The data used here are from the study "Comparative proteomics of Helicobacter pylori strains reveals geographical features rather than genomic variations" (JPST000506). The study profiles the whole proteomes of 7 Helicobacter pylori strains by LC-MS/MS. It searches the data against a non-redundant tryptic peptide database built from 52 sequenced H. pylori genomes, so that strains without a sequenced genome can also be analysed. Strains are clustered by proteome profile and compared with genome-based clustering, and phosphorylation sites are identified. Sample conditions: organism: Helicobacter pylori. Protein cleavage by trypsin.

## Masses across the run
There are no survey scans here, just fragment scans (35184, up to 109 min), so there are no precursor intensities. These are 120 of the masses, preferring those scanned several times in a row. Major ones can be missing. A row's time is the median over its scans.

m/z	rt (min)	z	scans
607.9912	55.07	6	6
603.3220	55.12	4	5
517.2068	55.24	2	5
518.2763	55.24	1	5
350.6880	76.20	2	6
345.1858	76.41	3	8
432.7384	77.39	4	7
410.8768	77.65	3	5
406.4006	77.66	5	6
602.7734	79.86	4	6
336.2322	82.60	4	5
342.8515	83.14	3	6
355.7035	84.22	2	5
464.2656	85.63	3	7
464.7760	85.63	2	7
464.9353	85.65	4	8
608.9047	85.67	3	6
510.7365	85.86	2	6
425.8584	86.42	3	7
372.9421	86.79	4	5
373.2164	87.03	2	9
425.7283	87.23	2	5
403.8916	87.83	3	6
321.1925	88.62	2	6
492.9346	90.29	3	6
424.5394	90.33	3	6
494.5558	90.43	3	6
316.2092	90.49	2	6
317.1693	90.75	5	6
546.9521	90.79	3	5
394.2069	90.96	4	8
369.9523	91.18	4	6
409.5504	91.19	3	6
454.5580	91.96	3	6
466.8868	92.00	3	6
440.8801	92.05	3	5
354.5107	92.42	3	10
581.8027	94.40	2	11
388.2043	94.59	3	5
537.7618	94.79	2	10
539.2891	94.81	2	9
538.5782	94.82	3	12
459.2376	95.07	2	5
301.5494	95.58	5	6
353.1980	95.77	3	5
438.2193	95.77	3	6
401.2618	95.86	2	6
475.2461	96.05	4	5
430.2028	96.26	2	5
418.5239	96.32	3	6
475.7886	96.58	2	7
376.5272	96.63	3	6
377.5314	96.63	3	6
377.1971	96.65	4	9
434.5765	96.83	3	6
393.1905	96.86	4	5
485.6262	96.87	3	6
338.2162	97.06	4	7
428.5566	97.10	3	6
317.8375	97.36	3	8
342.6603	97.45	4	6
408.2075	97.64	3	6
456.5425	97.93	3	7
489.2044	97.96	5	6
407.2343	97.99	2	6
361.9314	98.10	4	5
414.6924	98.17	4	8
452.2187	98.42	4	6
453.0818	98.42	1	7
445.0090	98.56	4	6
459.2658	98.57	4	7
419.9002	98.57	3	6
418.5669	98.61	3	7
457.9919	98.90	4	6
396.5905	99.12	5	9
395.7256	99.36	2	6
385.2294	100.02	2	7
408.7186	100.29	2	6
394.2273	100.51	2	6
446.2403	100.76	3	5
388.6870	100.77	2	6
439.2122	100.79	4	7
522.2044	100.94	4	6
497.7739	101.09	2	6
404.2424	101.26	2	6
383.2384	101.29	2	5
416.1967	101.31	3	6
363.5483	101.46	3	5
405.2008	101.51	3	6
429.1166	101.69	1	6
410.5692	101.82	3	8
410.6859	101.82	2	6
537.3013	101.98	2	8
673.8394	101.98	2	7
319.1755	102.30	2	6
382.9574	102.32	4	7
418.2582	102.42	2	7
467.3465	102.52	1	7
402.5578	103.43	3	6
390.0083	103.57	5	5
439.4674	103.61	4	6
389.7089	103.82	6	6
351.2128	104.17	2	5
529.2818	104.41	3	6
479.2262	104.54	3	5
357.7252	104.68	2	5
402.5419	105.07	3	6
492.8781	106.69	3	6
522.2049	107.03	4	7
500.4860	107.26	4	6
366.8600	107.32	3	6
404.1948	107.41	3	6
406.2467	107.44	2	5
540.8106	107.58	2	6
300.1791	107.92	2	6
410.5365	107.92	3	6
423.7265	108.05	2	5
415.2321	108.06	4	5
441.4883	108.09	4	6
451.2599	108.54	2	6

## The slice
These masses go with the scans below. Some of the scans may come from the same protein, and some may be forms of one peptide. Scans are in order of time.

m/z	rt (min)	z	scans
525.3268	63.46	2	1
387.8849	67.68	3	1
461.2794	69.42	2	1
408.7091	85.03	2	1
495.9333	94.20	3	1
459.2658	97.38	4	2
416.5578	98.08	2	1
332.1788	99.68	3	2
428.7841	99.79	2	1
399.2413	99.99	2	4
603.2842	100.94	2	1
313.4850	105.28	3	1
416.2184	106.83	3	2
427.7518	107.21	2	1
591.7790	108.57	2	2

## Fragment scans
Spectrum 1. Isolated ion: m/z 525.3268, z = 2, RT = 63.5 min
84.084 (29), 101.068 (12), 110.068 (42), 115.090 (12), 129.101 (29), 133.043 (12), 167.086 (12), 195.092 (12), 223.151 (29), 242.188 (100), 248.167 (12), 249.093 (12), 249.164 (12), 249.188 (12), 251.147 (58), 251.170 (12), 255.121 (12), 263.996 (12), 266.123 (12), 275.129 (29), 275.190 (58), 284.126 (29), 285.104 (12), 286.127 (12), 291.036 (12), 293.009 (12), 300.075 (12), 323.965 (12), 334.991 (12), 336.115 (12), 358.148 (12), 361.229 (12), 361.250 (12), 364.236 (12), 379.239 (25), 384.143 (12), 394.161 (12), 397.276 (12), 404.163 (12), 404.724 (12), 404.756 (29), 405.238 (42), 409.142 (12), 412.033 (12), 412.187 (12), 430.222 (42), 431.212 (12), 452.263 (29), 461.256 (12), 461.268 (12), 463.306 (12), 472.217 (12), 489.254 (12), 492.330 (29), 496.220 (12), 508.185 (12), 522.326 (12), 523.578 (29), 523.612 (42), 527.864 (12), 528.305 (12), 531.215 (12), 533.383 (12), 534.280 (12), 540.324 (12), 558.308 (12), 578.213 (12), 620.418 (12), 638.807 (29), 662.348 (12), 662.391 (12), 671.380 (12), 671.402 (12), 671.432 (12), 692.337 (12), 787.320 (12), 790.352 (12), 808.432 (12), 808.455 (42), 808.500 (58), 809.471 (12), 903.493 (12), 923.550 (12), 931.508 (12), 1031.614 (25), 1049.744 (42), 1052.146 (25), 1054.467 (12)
Putative IDs:
  KLHLKPGEK: 0.99
Source protein: Cyclopropane fatty acid synthase (cfaS, A0AAW8XGQ5)
Ion assignments:
ion	m/z
y4	430.222
y5	558.308
y6	671.402
y7	808.455
y7^2	404.724
y8^2	461.268
b2	242.188
b3	379.239
b4	492.330
b5	620.418
b8	903.493
b8^2	452.263
y1-18	129.101
y5-18	540.324
b3-18	361.229
imm(H)	110.068
y7 isotope	809.471

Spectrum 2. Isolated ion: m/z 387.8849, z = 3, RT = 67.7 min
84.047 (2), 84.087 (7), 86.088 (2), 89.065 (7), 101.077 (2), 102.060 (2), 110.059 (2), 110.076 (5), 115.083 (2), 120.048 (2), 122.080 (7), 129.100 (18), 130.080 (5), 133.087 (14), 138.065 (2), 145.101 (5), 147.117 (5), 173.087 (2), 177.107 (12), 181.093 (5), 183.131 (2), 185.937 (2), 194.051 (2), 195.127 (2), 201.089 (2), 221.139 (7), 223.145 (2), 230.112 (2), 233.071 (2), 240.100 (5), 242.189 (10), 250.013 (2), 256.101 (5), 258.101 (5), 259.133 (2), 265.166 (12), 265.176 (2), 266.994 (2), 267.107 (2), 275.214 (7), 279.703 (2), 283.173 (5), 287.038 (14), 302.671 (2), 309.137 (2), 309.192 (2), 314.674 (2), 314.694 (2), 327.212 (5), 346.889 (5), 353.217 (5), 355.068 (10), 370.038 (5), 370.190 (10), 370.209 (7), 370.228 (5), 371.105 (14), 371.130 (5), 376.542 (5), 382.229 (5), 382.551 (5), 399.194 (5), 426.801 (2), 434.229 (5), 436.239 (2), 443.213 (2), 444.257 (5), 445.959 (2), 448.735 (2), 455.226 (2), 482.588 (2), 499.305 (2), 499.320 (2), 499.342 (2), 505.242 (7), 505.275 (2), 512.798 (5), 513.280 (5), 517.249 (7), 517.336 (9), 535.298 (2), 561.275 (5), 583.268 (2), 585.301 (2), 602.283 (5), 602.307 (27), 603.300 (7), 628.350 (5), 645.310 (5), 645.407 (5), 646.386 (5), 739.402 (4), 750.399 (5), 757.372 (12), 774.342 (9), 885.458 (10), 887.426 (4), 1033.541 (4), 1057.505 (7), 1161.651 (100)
Putative IDs:
  HHLEQELKK: 0.90
Source protein: PDZ domain-containing protein (F7218_02155, A0A7K1NZ75)
Ion assignments:
ion	m/z
y1	147.117
y2	275.214
y4	517.336
y5	645.407
y7^2	444.257
y8^2	512.798
b2^2	138.065
b4	517.249
b4^2	259.133
b5	645.310
b6	774.342
b7	887.426
y1-18	129.100
y4-18	499.320
y5-17	628.350
y5-17^2	314.694
b3-18	370.190
a1	110.076
parent	1161.651
imm(E-18)	84.047

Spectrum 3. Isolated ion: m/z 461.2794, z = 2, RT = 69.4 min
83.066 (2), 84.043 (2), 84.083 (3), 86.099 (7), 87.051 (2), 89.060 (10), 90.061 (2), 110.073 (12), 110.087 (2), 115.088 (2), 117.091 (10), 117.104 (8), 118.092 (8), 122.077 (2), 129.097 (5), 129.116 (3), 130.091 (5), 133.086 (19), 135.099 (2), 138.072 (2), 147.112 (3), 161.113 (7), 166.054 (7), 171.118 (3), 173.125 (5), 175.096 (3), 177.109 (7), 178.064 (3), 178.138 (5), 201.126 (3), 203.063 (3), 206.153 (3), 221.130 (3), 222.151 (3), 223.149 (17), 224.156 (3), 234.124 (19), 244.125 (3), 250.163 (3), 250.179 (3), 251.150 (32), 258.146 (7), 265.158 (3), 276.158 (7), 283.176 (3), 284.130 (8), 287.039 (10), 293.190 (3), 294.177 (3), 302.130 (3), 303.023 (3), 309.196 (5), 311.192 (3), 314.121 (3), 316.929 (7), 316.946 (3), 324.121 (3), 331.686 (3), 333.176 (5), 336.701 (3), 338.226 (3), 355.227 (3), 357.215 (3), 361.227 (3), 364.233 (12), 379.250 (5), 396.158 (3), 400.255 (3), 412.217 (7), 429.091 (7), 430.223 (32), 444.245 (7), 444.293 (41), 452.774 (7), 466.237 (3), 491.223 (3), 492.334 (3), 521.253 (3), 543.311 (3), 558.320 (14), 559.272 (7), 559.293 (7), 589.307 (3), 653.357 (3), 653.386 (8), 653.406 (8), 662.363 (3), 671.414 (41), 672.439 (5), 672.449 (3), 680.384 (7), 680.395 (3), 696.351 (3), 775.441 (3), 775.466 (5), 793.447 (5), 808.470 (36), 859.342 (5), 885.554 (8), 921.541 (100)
Against scan 1, this peptide measures about 128.09 Da lighter. Recurring here: scan 1's y4, y5, y6 and y7. Shifted by that mass: scan 1's b3 to 251.150 (b2 here), b4 to 364.233 (b3 here), b5 to 492.334 (b4 here).
Putative IDs:
  LHLKPGEK: 0.99
Source protein: Cyclopropane fatty acid synthase (cfaS, A0AAW8XGQ5)
Ion assignments:
ion	m/z
y1	147.112
y2	276.158
y3	333.176
y4	430.223
y5	558.320
y6	671.414
y7	808.470
b2	251.150
b3	364.233
b4	492.334
b7	775.441
y1-17	130.091
y2-18	258.146
y4-18	412.217
y6-18	653.406
a2	223.149
parent-17^2	452.774
parent	921.541
internal KPG	283.176
internal HLK	379.250
imm(E-18)	84.043
imm(K-17)	84.083
imm(L/I)	86.099
imm(H)	110.073
a2 isotope	224.156

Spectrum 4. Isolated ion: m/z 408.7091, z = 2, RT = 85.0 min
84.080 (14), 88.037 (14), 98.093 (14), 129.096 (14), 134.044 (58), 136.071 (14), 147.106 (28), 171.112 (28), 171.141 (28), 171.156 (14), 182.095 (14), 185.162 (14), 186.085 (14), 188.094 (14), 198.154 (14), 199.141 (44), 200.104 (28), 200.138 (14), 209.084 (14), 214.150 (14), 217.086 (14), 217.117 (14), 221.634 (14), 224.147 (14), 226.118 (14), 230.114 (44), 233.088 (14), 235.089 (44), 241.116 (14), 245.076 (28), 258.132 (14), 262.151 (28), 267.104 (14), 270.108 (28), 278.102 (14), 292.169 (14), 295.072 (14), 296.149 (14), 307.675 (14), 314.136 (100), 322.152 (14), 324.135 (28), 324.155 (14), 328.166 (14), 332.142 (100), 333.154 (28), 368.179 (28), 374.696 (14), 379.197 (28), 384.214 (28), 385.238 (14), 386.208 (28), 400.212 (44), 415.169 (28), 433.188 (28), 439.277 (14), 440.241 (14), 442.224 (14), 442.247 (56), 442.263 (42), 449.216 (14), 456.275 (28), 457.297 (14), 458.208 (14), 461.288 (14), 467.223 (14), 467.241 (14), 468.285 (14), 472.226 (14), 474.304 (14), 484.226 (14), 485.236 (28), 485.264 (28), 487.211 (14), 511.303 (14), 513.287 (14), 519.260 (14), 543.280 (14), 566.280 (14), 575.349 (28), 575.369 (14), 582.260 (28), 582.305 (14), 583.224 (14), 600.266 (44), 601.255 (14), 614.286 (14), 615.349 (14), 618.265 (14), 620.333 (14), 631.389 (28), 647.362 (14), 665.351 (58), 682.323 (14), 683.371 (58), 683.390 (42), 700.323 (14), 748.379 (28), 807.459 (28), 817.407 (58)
Putative IDs:
  VVGQTPTD: 0.99
Source protein: Flavodoxin (fldA, Q9ZK53)
Ion assignments:
ion	m/z
y1	134.044
y2	235.089
y3	332.142
y4	433.188
y6	618.265
b2	199.141
b4	384.214
b5	485.264
b6	582.305
b7	683.371
y3-18	314.136
y4-18	415.169
y6-18	600.266
b7-18	665.351
imm(D)	88.037

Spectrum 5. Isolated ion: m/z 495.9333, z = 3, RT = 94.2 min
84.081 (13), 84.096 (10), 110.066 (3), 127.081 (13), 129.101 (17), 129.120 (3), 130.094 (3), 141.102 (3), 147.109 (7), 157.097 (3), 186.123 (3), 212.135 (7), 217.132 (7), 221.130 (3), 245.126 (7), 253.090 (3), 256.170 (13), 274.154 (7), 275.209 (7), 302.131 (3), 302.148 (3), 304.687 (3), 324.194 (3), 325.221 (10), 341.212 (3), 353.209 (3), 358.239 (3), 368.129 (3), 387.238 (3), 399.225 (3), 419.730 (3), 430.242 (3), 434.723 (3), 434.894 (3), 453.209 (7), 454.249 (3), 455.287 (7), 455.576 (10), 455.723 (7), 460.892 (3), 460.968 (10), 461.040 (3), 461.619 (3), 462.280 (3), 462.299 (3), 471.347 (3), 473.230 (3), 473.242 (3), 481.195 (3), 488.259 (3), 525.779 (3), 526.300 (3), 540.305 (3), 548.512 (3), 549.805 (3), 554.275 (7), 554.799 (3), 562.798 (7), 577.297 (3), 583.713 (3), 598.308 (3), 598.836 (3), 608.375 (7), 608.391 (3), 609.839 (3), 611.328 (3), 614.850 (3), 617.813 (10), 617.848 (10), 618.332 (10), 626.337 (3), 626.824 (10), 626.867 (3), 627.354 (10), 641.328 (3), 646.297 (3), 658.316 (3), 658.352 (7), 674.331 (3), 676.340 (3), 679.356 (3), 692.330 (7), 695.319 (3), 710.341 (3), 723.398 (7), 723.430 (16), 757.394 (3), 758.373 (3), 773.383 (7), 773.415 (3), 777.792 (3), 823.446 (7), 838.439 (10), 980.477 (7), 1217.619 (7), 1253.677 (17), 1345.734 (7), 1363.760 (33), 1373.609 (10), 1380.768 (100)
Putative IDs:
  KMGAFIEYAIQSK: 0.50
  GVFMIDASKDFKK: 0.20
More than one sequence is compatible with the scan.
Source protein: 3-phosphoshikimate 1-carboxyvinyltransferase (aroA, A0A1A9H8Z6), if the peptide is right
Ion assignments for the leading candidate:
ion	m/z
y1	147.109
y7	838.439
y7^2	419.730
y9^2	549.805
y12^2	679.356
b10^2	562.798
b11^2	626.824
y1-18	129.101
b10-17^2	554.275
b11-18^2	617.813
b11-17^2	618.332
imm(K-17)	84.081

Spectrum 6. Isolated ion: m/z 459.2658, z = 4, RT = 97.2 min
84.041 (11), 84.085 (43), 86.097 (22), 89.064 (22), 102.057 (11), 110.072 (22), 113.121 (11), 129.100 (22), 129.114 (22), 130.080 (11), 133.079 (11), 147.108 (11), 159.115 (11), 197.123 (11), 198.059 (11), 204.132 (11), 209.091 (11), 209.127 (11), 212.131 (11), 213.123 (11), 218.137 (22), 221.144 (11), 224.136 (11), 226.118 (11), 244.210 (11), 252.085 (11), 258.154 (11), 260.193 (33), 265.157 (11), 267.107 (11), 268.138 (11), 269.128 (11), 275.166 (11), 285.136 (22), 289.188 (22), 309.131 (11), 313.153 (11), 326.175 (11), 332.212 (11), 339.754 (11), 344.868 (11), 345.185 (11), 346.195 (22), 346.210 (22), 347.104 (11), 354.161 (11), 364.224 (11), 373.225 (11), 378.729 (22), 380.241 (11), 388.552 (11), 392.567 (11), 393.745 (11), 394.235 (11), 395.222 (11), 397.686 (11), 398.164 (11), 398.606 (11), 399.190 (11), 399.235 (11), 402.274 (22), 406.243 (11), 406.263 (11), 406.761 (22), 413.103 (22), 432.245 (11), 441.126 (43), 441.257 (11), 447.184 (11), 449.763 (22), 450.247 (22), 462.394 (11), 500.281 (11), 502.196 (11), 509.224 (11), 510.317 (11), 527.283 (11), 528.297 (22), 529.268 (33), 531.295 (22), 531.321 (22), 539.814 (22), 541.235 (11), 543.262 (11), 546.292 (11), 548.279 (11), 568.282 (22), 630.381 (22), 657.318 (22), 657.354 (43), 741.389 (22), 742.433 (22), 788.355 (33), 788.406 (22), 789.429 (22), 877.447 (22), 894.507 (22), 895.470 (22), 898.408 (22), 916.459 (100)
Putative IDs:
  KPVKPVKE[Carbamidomethyl]DPQELAAK: 0.10
  KPVKPVKED[Carbamidomethyl]PQELAAK: 0.05
  KPVKPVK[Carbamidomethyl]EDPQELAAK: 0.05
  KPVK[Carbamidomethyl]PVKEDPQELAAK: 0.05
The doubt is over which residue is modified.
Source protein: PDZ domain-containing protein (F7218_02155, A0A7K1NZ75), if the peptide is right
Ion assignments for the leading candidate:
ion	m/z
y1	147.108
y3	289.188
y4	402.274
y5	531.321
y7^2	378.729
y9^2	529.268
b9^2	539.814
b10^3	392.567
y1-18	129.100
b2-17	209.127
b9-17^2	531.295
imm(L/I)	86.097
imm(E)	102.057

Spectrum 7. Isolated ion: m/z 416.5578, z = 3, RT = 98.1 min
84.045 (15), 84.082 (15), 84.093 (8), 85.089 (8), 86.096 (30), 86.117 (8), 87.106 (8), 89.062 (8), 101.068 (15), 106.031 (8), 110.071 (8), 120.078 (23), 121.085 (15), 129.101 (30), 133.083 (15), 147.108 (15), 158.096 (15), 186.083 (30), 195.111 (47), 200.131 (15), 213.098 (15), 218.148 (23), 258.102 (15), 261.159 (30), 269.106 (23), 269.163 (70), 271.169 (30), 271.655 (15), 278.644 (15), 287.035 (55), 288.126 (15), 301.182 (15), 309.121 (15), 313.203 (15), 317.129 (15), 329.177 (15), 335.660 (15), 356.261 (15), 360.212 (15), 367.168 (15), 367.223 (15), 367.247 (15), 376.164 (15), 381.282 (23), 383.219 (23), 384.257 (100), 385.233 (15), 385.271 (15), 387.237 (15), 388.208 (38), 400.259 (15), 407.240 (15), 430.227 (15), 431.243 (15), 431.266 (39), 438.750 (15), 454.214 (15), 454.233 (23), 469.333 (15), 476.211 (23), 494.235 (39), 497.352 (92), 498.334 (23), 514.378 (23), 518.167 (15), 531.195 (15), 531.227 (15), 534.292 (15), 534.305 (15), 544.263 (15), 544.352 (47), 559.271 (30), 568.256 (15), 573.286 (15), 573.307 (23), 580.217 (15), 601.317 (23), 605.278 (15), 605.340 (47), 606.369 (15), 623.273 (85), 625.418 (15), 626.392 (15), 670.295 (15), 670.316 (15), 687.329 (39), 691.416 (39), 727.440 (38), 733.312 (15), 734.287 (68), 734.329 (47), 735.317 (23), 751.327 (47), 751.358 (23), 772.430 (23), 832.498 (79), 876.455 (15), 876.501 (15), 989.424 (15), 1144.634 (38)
Putative IDs:
  KAALIQEEM[Oxidation]AK: 0.99
Source protein: Disulfide isomerase (BB468_05065, A0AB36S394)
Ion assignments:
ion	m/z
y1	147.108
y2	218.148
y4	494.235
y5	623.273
y6	751.327
y6^2	376.164
b2	200.131
b3	271.169
b4	384.257
b5	497.352
b6	625.418
b6^2	313.203
y1-18	129.101
y2-17^2	101.068
y3-64	301.182
y4-64	430.227
y4-18	476.211
y5-64	559.271
y5-18	605.278
y6-64	687.329
y6-18	733.312
y6-17	734.287
y6-18^2	367.168
b4-17	367.223
a4	356.261
imm(E-18)	84.045
imm(K-17)	84.082
imm(L/I)	86.096

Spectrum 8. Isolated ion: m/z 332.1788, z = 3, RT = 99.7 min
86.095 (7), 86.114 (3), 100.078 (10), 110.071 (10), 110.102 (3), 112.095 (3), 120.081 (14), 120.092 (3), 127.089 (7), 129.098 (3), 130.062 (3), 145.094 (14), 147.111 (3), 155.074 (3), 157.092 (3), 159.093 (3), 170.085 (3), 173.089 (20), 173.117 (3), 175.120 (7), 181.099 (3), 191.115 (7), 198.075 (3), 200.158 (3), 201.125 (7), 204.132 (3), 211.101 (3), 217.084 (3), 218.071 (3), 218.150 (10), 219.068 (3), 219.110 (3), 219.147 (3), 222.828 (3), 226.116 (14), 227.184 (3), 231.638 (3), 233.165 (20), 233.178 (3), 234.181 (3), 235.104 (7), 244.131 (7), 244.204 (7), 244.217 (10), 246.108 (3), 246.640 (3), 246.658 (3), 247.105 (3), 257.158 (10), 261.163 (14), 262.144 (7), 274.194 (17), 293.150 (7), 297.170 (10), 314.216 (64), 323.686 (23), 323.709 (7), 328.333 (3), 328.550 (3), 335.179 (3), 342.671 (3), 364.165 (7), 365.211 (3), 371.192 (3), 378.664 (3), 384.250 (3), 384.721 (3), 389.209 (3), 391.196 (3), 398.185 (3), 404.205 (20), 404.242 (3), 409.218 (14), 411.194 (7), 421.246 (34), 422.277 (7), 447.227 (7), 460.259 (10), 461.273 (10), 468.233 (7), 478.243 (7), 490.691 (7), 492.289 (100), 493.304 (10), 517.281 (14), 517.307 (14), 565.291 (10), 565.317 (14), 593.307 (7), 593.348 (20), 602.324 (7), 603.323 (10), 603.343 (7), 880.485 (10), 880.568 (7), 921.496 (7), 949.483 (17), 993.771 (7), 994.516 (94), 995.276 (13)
Putative IDs: unknown

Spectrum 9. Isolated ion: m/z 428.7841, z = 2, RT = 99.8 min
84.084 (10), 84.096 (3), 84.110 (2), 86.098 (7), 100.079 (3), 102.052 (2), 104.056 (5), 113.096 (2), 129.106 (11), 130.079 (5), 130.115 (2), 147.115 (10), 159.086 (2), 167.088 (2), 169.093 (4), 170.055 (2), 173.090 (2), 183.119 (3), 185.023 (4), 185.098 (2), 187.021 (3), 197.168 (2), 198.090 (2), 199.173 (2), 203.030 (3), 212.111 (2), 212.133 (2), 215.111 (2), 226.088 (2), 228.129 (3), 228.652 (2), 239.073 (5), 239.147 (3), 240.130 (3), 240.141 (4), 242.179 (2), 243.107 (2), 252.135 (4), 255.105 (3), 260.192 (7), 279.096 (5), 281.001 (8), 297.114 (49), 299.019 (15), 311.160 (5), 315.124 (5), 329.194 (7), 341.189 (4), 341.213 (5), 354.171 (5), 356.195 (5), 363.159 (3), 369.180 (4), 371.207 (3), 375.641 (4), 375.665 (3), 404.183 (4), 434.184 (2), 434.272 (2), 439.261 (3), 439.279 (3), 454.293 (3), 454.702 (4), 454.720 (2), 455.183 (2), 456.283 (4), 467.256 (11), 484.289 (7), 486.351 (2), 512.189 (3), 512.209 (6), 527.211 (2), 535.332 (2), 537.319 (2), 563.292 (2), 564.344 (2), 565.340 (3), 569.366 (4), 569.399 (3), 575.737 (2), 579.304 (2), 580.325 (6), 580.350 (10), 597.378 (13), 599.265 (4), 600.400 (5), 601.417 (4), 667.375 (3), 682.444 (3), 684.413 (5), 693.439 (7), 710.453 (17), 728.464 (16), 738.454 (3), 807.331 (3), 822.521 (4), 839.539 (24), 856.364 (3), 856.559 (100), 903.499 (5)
Putative IDs:
  KQNILLK: 0.99
Source protein: Protein translocase subunit SecD (secD, O26074)
Ion assignments:
ion	m/z
y1	147.115
y2	260.192
y4	486.351
y5	600.400
y6	728.464
b3	371.207
b4	484.289
b5	597.378
b6	710.453
b2-18	239.147
b2-17	240.130
b3-17	354.171
b4-17	467.256
b5-17	580.350
b6-17	693.439
parent	856.559
internal NIL	341.213
internal QNI	356.195
imm(L/I)	86.098

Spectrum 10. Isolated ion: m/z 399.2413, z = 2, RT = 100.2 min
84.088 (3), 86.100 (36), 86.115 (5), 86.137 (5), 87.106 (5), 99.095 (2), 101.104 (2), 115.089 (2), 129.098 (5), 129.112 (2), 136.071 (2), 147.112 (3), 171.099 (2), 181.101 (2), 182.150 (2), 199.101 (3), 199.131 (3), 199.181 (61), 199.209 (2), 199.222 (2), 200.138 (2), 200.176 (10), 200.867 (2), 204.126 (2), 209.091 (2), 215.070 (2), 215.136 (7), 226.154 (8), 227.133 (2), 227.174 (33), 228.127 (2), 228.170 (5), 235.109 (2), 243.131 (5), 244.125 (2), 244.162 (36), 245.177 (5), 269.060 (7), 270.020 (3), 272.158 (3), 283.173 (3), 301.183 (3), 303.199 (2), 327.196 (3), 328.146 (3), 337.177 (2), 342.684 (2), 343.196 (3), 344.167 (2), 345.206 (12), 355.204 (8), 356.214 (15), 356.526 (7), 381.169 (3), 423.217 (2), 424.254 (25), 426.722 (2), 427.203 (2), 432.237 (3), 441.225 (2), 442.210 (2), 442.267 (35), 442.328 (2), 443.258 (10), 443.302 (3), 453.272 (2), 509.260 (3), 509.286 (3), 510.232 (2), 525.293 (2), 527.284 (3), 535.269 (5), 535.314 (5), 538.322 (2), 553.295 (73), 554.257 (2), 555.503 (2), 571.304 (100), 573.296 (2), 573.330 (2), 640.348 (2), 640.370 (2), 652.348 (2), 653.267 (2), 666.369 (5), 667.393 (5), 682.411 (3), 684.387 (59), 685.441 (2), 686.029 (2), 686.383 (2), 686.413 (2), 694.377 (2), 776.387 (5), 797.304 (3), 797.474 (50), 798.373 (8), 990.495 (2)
Putative IDs:
  IIEPTPK: 0.99
Source protein: NADH-quinone oxidoreductase (DD751_06400, A0A439BFQ4)
Ion assignments:
ion	m/z
y1	147.112
y2	244.162
y3	345.206
y4	442.267
y5	571.304
y6	684.387
b2	227.174
b3	356.214
b4	453.272
y1-18	129.098
y2-18	226.154
y2-17	227.133
y3-18	327.196
y4-18	424.254
y5-18	553.295
y6-18	666.369
a2	199.181
parent	797.474
internal IE-28	215.136
internal IE	243.131
internal EPT	328.146
internal IEPT	441.225
imm(K)	101.104

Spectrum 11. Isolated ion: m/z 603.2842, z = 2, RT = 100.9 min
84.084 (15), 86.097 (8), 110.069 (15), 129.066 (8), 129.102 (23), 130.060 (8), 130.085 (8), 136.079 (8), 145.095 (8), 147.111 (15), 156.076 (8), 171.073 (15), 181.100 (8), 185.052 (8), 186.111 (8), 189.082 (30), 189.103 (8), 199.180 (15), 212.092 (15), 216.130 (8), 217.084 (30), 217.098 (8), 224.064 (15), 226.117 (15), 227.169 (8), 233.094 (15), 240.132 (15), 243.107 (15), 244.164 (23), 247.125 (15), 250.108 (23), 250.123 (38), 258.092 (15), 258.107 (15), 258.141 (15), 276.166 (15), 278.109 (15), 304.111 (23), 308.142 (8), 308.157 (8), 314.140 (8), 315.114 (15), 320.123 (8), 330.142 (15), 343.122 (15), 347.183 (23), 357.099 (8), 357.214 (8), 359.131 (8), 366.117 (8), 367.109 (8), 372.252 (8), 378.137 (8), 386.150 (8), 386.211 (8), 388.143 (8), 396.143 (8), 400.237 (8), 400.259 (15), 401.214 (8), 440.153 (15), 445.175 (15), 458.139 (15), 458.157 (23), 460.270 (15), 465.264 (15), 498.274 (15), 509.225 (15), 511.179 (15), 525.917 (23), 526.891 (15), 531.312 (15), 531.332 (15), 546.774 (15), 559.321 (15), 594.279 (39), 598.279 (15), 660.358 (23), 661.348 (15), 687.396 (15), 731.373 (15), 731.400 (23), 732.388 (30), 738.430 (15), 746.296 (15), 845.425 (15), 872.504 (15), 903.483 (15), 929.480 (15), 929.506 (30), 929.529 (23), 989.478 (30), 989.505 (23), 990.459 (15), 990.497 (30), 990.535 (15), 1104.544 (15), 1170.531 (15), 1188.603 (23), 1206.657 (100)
Putative IDs:
  TDSGNAEAIAEK: 0.99
Source protein: Flavodoxin (fldA, Q9ZK53)
Ion assignments:
ion	m/z
y1	147.111
y2	276.166
y3	347.183
y4	460.270
y5	531.312
y6	660.358
y7	731.400
y8	845.425
y10	989.478
y11	1104.544
b2	217.084
b3	304.111
b8	746.296
y1-18	129.102
y1-17	130.085
y2-18	258.141
b4-18	343.122
b5-17	458.157
a2	189.082
parent-18^2	594.279
internal GNA	243.107
internal SGNA	330.142
imm(L/I)	86.097
y10 isotope	990.497

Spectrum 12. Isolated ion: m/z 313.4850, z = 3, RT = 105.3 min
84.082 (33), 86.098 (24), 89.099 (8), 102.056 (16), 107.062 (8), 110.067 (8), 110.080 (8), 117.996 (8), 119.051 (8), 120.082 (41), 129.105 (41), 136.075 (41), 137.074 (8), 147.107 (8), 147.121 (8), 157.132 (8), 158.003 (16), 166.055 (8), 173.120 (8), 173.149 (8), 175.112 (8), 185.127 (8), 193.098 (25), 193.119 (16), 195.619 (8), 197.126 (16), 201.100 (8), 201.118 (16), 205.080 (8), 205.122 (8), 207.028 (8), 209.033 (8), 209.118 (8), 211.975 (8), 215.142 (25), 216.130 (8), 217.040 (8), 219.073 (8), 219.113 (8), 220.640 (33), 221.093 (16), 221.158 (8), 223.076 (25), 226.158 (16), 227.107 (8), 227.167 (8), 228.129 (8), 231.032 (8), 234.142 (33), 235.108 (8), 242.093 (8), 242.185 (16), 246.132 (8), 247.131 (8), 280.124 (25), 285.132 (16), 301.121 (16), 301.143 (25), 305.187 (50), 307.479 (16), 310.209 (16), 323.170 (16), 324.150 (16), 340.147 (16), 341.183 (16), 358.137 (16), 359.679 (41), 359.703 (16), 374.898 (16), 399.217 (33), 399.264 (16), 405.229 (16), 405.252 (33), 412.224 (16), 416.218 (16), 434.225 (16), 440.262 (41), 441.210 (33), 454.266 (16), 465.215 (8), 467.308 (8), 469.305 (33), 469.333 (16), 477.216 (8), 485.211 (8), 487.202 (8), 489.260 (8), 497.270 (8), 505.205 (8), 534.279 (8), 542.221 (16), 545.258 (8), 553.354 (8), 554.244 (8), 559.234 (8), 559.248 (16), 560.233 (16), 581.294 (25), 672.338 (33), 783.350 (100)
Putative IDs:
  GYHFEASK: 0.99
Source protein: Flavodoxin (fldA, Q9ZK53)
Ion assignments:
ion	m/z
y1	147.107
y2	234.142
y3	305.187
y4	434.225
y5	581.294
y6^2	359.679
y7^2	441.210
b2	221.093
b3	358.137
b4	505.205
y1-18	129.105
y2-18	216.130
y4-18	416.218
b3-18	340.147
b4-18	487.202
a2	193.098
parent-18^3	307.479
internal HFEA	485.211
imm(K-17)	84.082
imm(E)	102.056
imm(F)	120.082
imm(Y)	136.075

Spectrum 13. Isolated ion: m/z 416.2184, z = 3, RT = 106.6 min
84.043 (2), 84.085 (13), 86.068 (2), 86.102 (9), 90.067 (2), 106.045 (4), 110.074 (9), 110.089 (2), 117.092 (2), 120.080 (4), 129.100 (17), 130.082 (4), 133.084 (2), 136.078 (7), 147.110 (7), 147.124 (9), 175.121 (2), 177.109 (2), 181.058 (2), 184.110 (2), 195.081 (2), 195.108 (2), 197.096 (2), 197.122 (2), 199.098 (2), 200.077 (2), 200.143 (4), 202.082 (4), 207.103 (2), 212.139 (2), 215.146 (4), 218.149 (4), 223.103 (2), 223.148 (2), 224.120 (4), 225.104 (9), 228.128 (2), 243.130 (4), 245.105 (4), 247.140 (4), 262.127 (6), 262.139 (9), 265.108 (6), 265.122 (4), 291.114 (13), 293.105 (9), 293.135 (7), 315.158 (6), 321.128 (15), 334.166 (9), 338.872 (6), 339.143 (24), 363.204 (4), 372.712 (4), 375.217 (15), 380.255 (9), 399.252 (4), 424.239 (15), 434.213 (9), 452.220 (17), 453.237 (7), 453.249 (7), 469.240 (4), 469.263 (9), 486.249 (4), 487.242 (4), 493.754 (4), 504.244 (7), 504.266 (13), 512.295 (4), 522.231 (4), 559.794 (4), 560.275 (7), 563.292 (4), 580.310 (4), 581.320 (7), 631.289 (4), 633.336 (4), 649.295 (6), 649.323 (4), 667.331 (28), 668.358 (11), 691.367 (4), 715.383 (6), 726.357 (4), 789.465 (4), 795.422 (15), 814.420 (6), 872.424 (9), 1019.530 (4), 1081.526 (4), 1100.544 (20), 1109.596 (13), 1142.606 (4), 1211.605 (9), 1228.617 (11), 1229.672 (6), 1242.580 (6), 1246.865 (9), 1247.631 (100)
Putative IDs:
  HSNIKYELDK: 0.99
Source protein: Inorganic pyrophosphatase (ppa, P56153)
Ion assignments:
ion	m/z
y1	147.110
y2	262.139
y3	375.217
y4	504.266
y5	667.331
y5^2	334.166
y6	795.422
y9	1109.596
b2	225.104
b3	339.143
b4	452.220
b5	580.310
b7	872.424
b9	1100.544
y1-18	129.100
y1-17	130.082
y2-17	245.105
y4-18	486.249
y4-17	487.242
y5-18	649.323
b3-18	321.128
b4-18	434.213
b5-17	563.292
b6-17	726.357
b6-18^2	363.204
a2	197.096
imm(E-18)	84.043
imm(H)	110.074
imm(Y)	136.078

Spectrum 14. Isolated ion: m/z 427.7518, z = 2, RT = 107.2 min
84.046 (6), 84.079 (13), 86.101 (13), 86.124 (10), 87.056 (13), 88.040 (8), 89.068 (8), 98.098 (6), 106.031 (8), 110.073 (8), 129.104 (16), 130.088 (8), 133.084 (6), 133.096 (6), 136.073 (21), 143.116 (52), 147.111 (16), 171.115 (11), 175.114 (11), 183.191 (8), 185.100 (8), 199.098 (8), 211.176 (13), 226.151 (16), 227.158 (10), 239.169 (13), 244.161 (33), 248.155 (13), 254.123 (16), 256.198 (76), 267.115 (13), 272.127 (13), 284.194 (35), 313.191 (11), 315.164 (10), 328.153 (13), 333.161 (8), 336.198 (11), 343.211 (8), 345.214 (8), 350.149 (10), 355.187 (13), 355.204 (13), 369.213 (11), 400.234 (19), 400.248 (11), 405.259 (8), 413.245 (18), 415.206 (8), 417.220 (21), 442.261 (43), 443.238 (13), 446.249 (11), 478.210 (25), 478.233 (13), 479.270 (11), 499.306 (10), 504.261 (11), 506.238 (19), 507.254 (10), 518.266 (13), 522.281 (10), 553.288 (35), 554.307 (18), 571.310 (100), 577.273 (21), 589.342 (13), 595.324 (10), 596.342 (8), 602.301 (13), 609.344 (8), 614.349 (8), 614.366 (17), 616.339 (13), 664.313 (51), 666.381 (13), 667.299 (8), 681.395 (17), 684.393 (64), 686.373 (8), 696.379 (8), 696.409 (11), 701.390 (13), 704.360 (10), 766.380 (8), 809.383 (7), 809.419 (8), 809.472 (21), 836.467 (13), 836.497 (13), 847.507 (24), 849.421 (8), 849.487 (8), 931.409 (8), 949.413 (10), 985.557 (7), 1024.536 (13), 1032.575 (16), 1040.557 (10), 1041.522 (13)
Relative to scan 10, this peptide measures about 57.02 Da heavier. The peaks in common include that scan's y1, y2, y3, y4, y5 and y6. Shifted by that mass: scan 10's b2 to 284.194, b3 to 413.245.
Putative IDs:
  [Carbamidomethyl]-IIEPTPK: 0.85
Source protein: NADH-quinone oxidoreductase (DD751_06400, A0A439BFQ4)
Ion assignments:
ion	m/z
y1	147.111
y2	244.161
y3	345.214
y4	442.261
y5	571.310
y6	684.393
b1	171.115
b2	284.194
b3	413.245
y1-18	129.104
y1-17	130.088
y2-18	226.151
y5-18	553.288
y6-18	666.381
a1	143.116
a2	256.198
internal EPT	328.153
imm(E-18)	84.046
imm(K-17)	84.079

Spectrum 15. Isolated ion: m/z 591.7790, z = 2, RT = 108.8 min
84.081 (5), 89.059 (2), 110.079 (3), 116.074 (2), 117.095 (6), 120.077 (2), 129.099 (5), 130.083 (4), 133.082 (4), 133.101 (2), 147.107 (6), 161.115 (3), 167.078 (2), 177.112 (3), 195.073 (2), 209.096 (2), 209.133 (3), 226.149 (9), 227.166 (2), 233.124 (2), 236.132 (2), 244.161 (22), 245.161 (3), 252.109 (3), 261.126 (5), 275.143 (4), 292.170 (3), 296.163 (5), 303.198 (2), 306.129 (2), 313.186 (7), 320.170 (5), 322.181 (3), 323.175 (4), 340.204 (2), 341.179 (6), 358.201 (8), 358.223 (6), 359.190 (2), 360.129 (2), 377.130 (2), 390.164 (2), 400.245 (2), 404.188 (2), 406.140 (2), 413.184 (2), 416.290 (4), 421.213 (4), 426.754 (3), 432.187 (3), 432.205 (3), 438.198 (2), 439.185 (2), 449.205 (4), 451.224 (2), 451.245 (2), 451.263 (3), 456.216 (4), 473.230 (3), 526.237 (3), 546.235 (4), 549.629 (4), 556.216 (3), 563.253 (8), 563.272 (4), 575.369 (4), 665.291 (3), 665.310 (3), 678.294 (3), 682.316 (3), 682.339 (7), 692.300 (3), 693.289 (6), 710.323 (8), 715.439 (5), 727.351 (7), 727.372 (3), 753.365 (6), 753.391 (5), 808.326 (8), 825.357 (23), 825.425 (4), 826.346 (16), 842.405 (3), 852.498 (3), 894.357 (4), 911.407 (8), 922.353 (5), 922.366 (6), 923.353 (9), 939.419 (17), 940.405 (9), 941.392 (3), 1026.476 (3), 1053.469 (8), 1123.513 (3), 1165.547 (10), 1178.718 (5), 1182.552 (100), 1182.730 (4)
Putative IDs:
  RYENFDNPK: 0.99
Source protein: Threonine synthase (thrC, O24924)
Ion assignments:
ion	m/z
y1	147.107
y2	244.161
y3	358.201
y4	473.230
y7^2	432.205
y8	1026.476
b2	320.170
b3	449.205
b4	563.253
b5	710.323
b6	825.357
b6^2	413.184
b7	939.419
y1-18	129.099
y1-17	130.083
y3-17	341.179
y4-17	456.216
b3-17	432.187
b4-17	546.235
b5-18	692.300
b5-17	693.289
b6-17	808.326
b6-18^2	404.188
b7-17	922.366
a2	292.170
a3	421.213
a7	911.407
parent	1182.552
imm(K-17)	84.081
imm(F)	120.077
y2 isotope	245.161

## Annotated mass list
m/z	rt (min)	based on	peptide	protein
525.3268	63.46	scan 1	KLHLKPGEK	cfaS
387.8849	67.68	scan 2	HHLEQELKK	PDZ domain-containing protein (A0A7K1NZ75)
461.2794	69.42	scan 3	LHLKPGEK	cfaS
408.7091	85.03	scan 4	VVGQTPTD	fldA
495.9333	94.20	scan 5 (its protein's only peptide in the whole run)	KMGAFIEYAIQSK (only a guess)	aroA, if the peptide is right (rests on one peptide)
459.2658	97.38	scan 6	KPVKPVKE[Carbamidomethyl]DPQELAAK (only a guess)	PDZ domain-containing protein (A0A7K1NZ75), if the peptide is right
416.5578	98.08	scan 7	KAALIQEEM[Oxidation]AK	Disulfide isomerase (A0AB36S394)
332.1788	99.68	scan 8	unlabelled	-
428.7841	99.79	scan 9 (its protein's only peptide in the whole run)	KQNILLK	secD (rests on one peptide)
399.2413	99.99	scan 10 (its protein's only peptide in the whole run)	IIEPTPK	NADH-quinone oxidoreductase (A0A439BFQ4) (rests on one peptide)
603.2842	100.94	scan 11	TDSGNAEAIAEK	fldA
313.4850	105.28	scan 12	GYHFEASK	fldA
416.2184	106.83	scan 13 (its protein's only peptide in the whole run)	HSNIKYELDK	ppa (rests on one peptide)
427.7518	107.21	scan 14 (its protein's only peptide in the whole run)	[Carbamidomethyl]-IIEPTPK	NADH-quinone oxidoreductase (A0A439BFQ4) (rests on one peptide)
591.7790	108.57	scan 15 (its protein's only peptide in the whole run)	RYENFDNPK	thrC (rests on one peptide)

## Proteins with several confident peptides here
- Scans 1 and 3: 2 peptides of Cyclopropane fatty acid synthase (cfaS, A0AAW8XGQ5). These scans cover residues 156-164 of its 389 residues.
- Scans 4, 11 and 12: 3 peptides of Flavodoxin (fldA, Q9ZK53). These scans cover residues 10-21 and 112-127 of its 164 residues.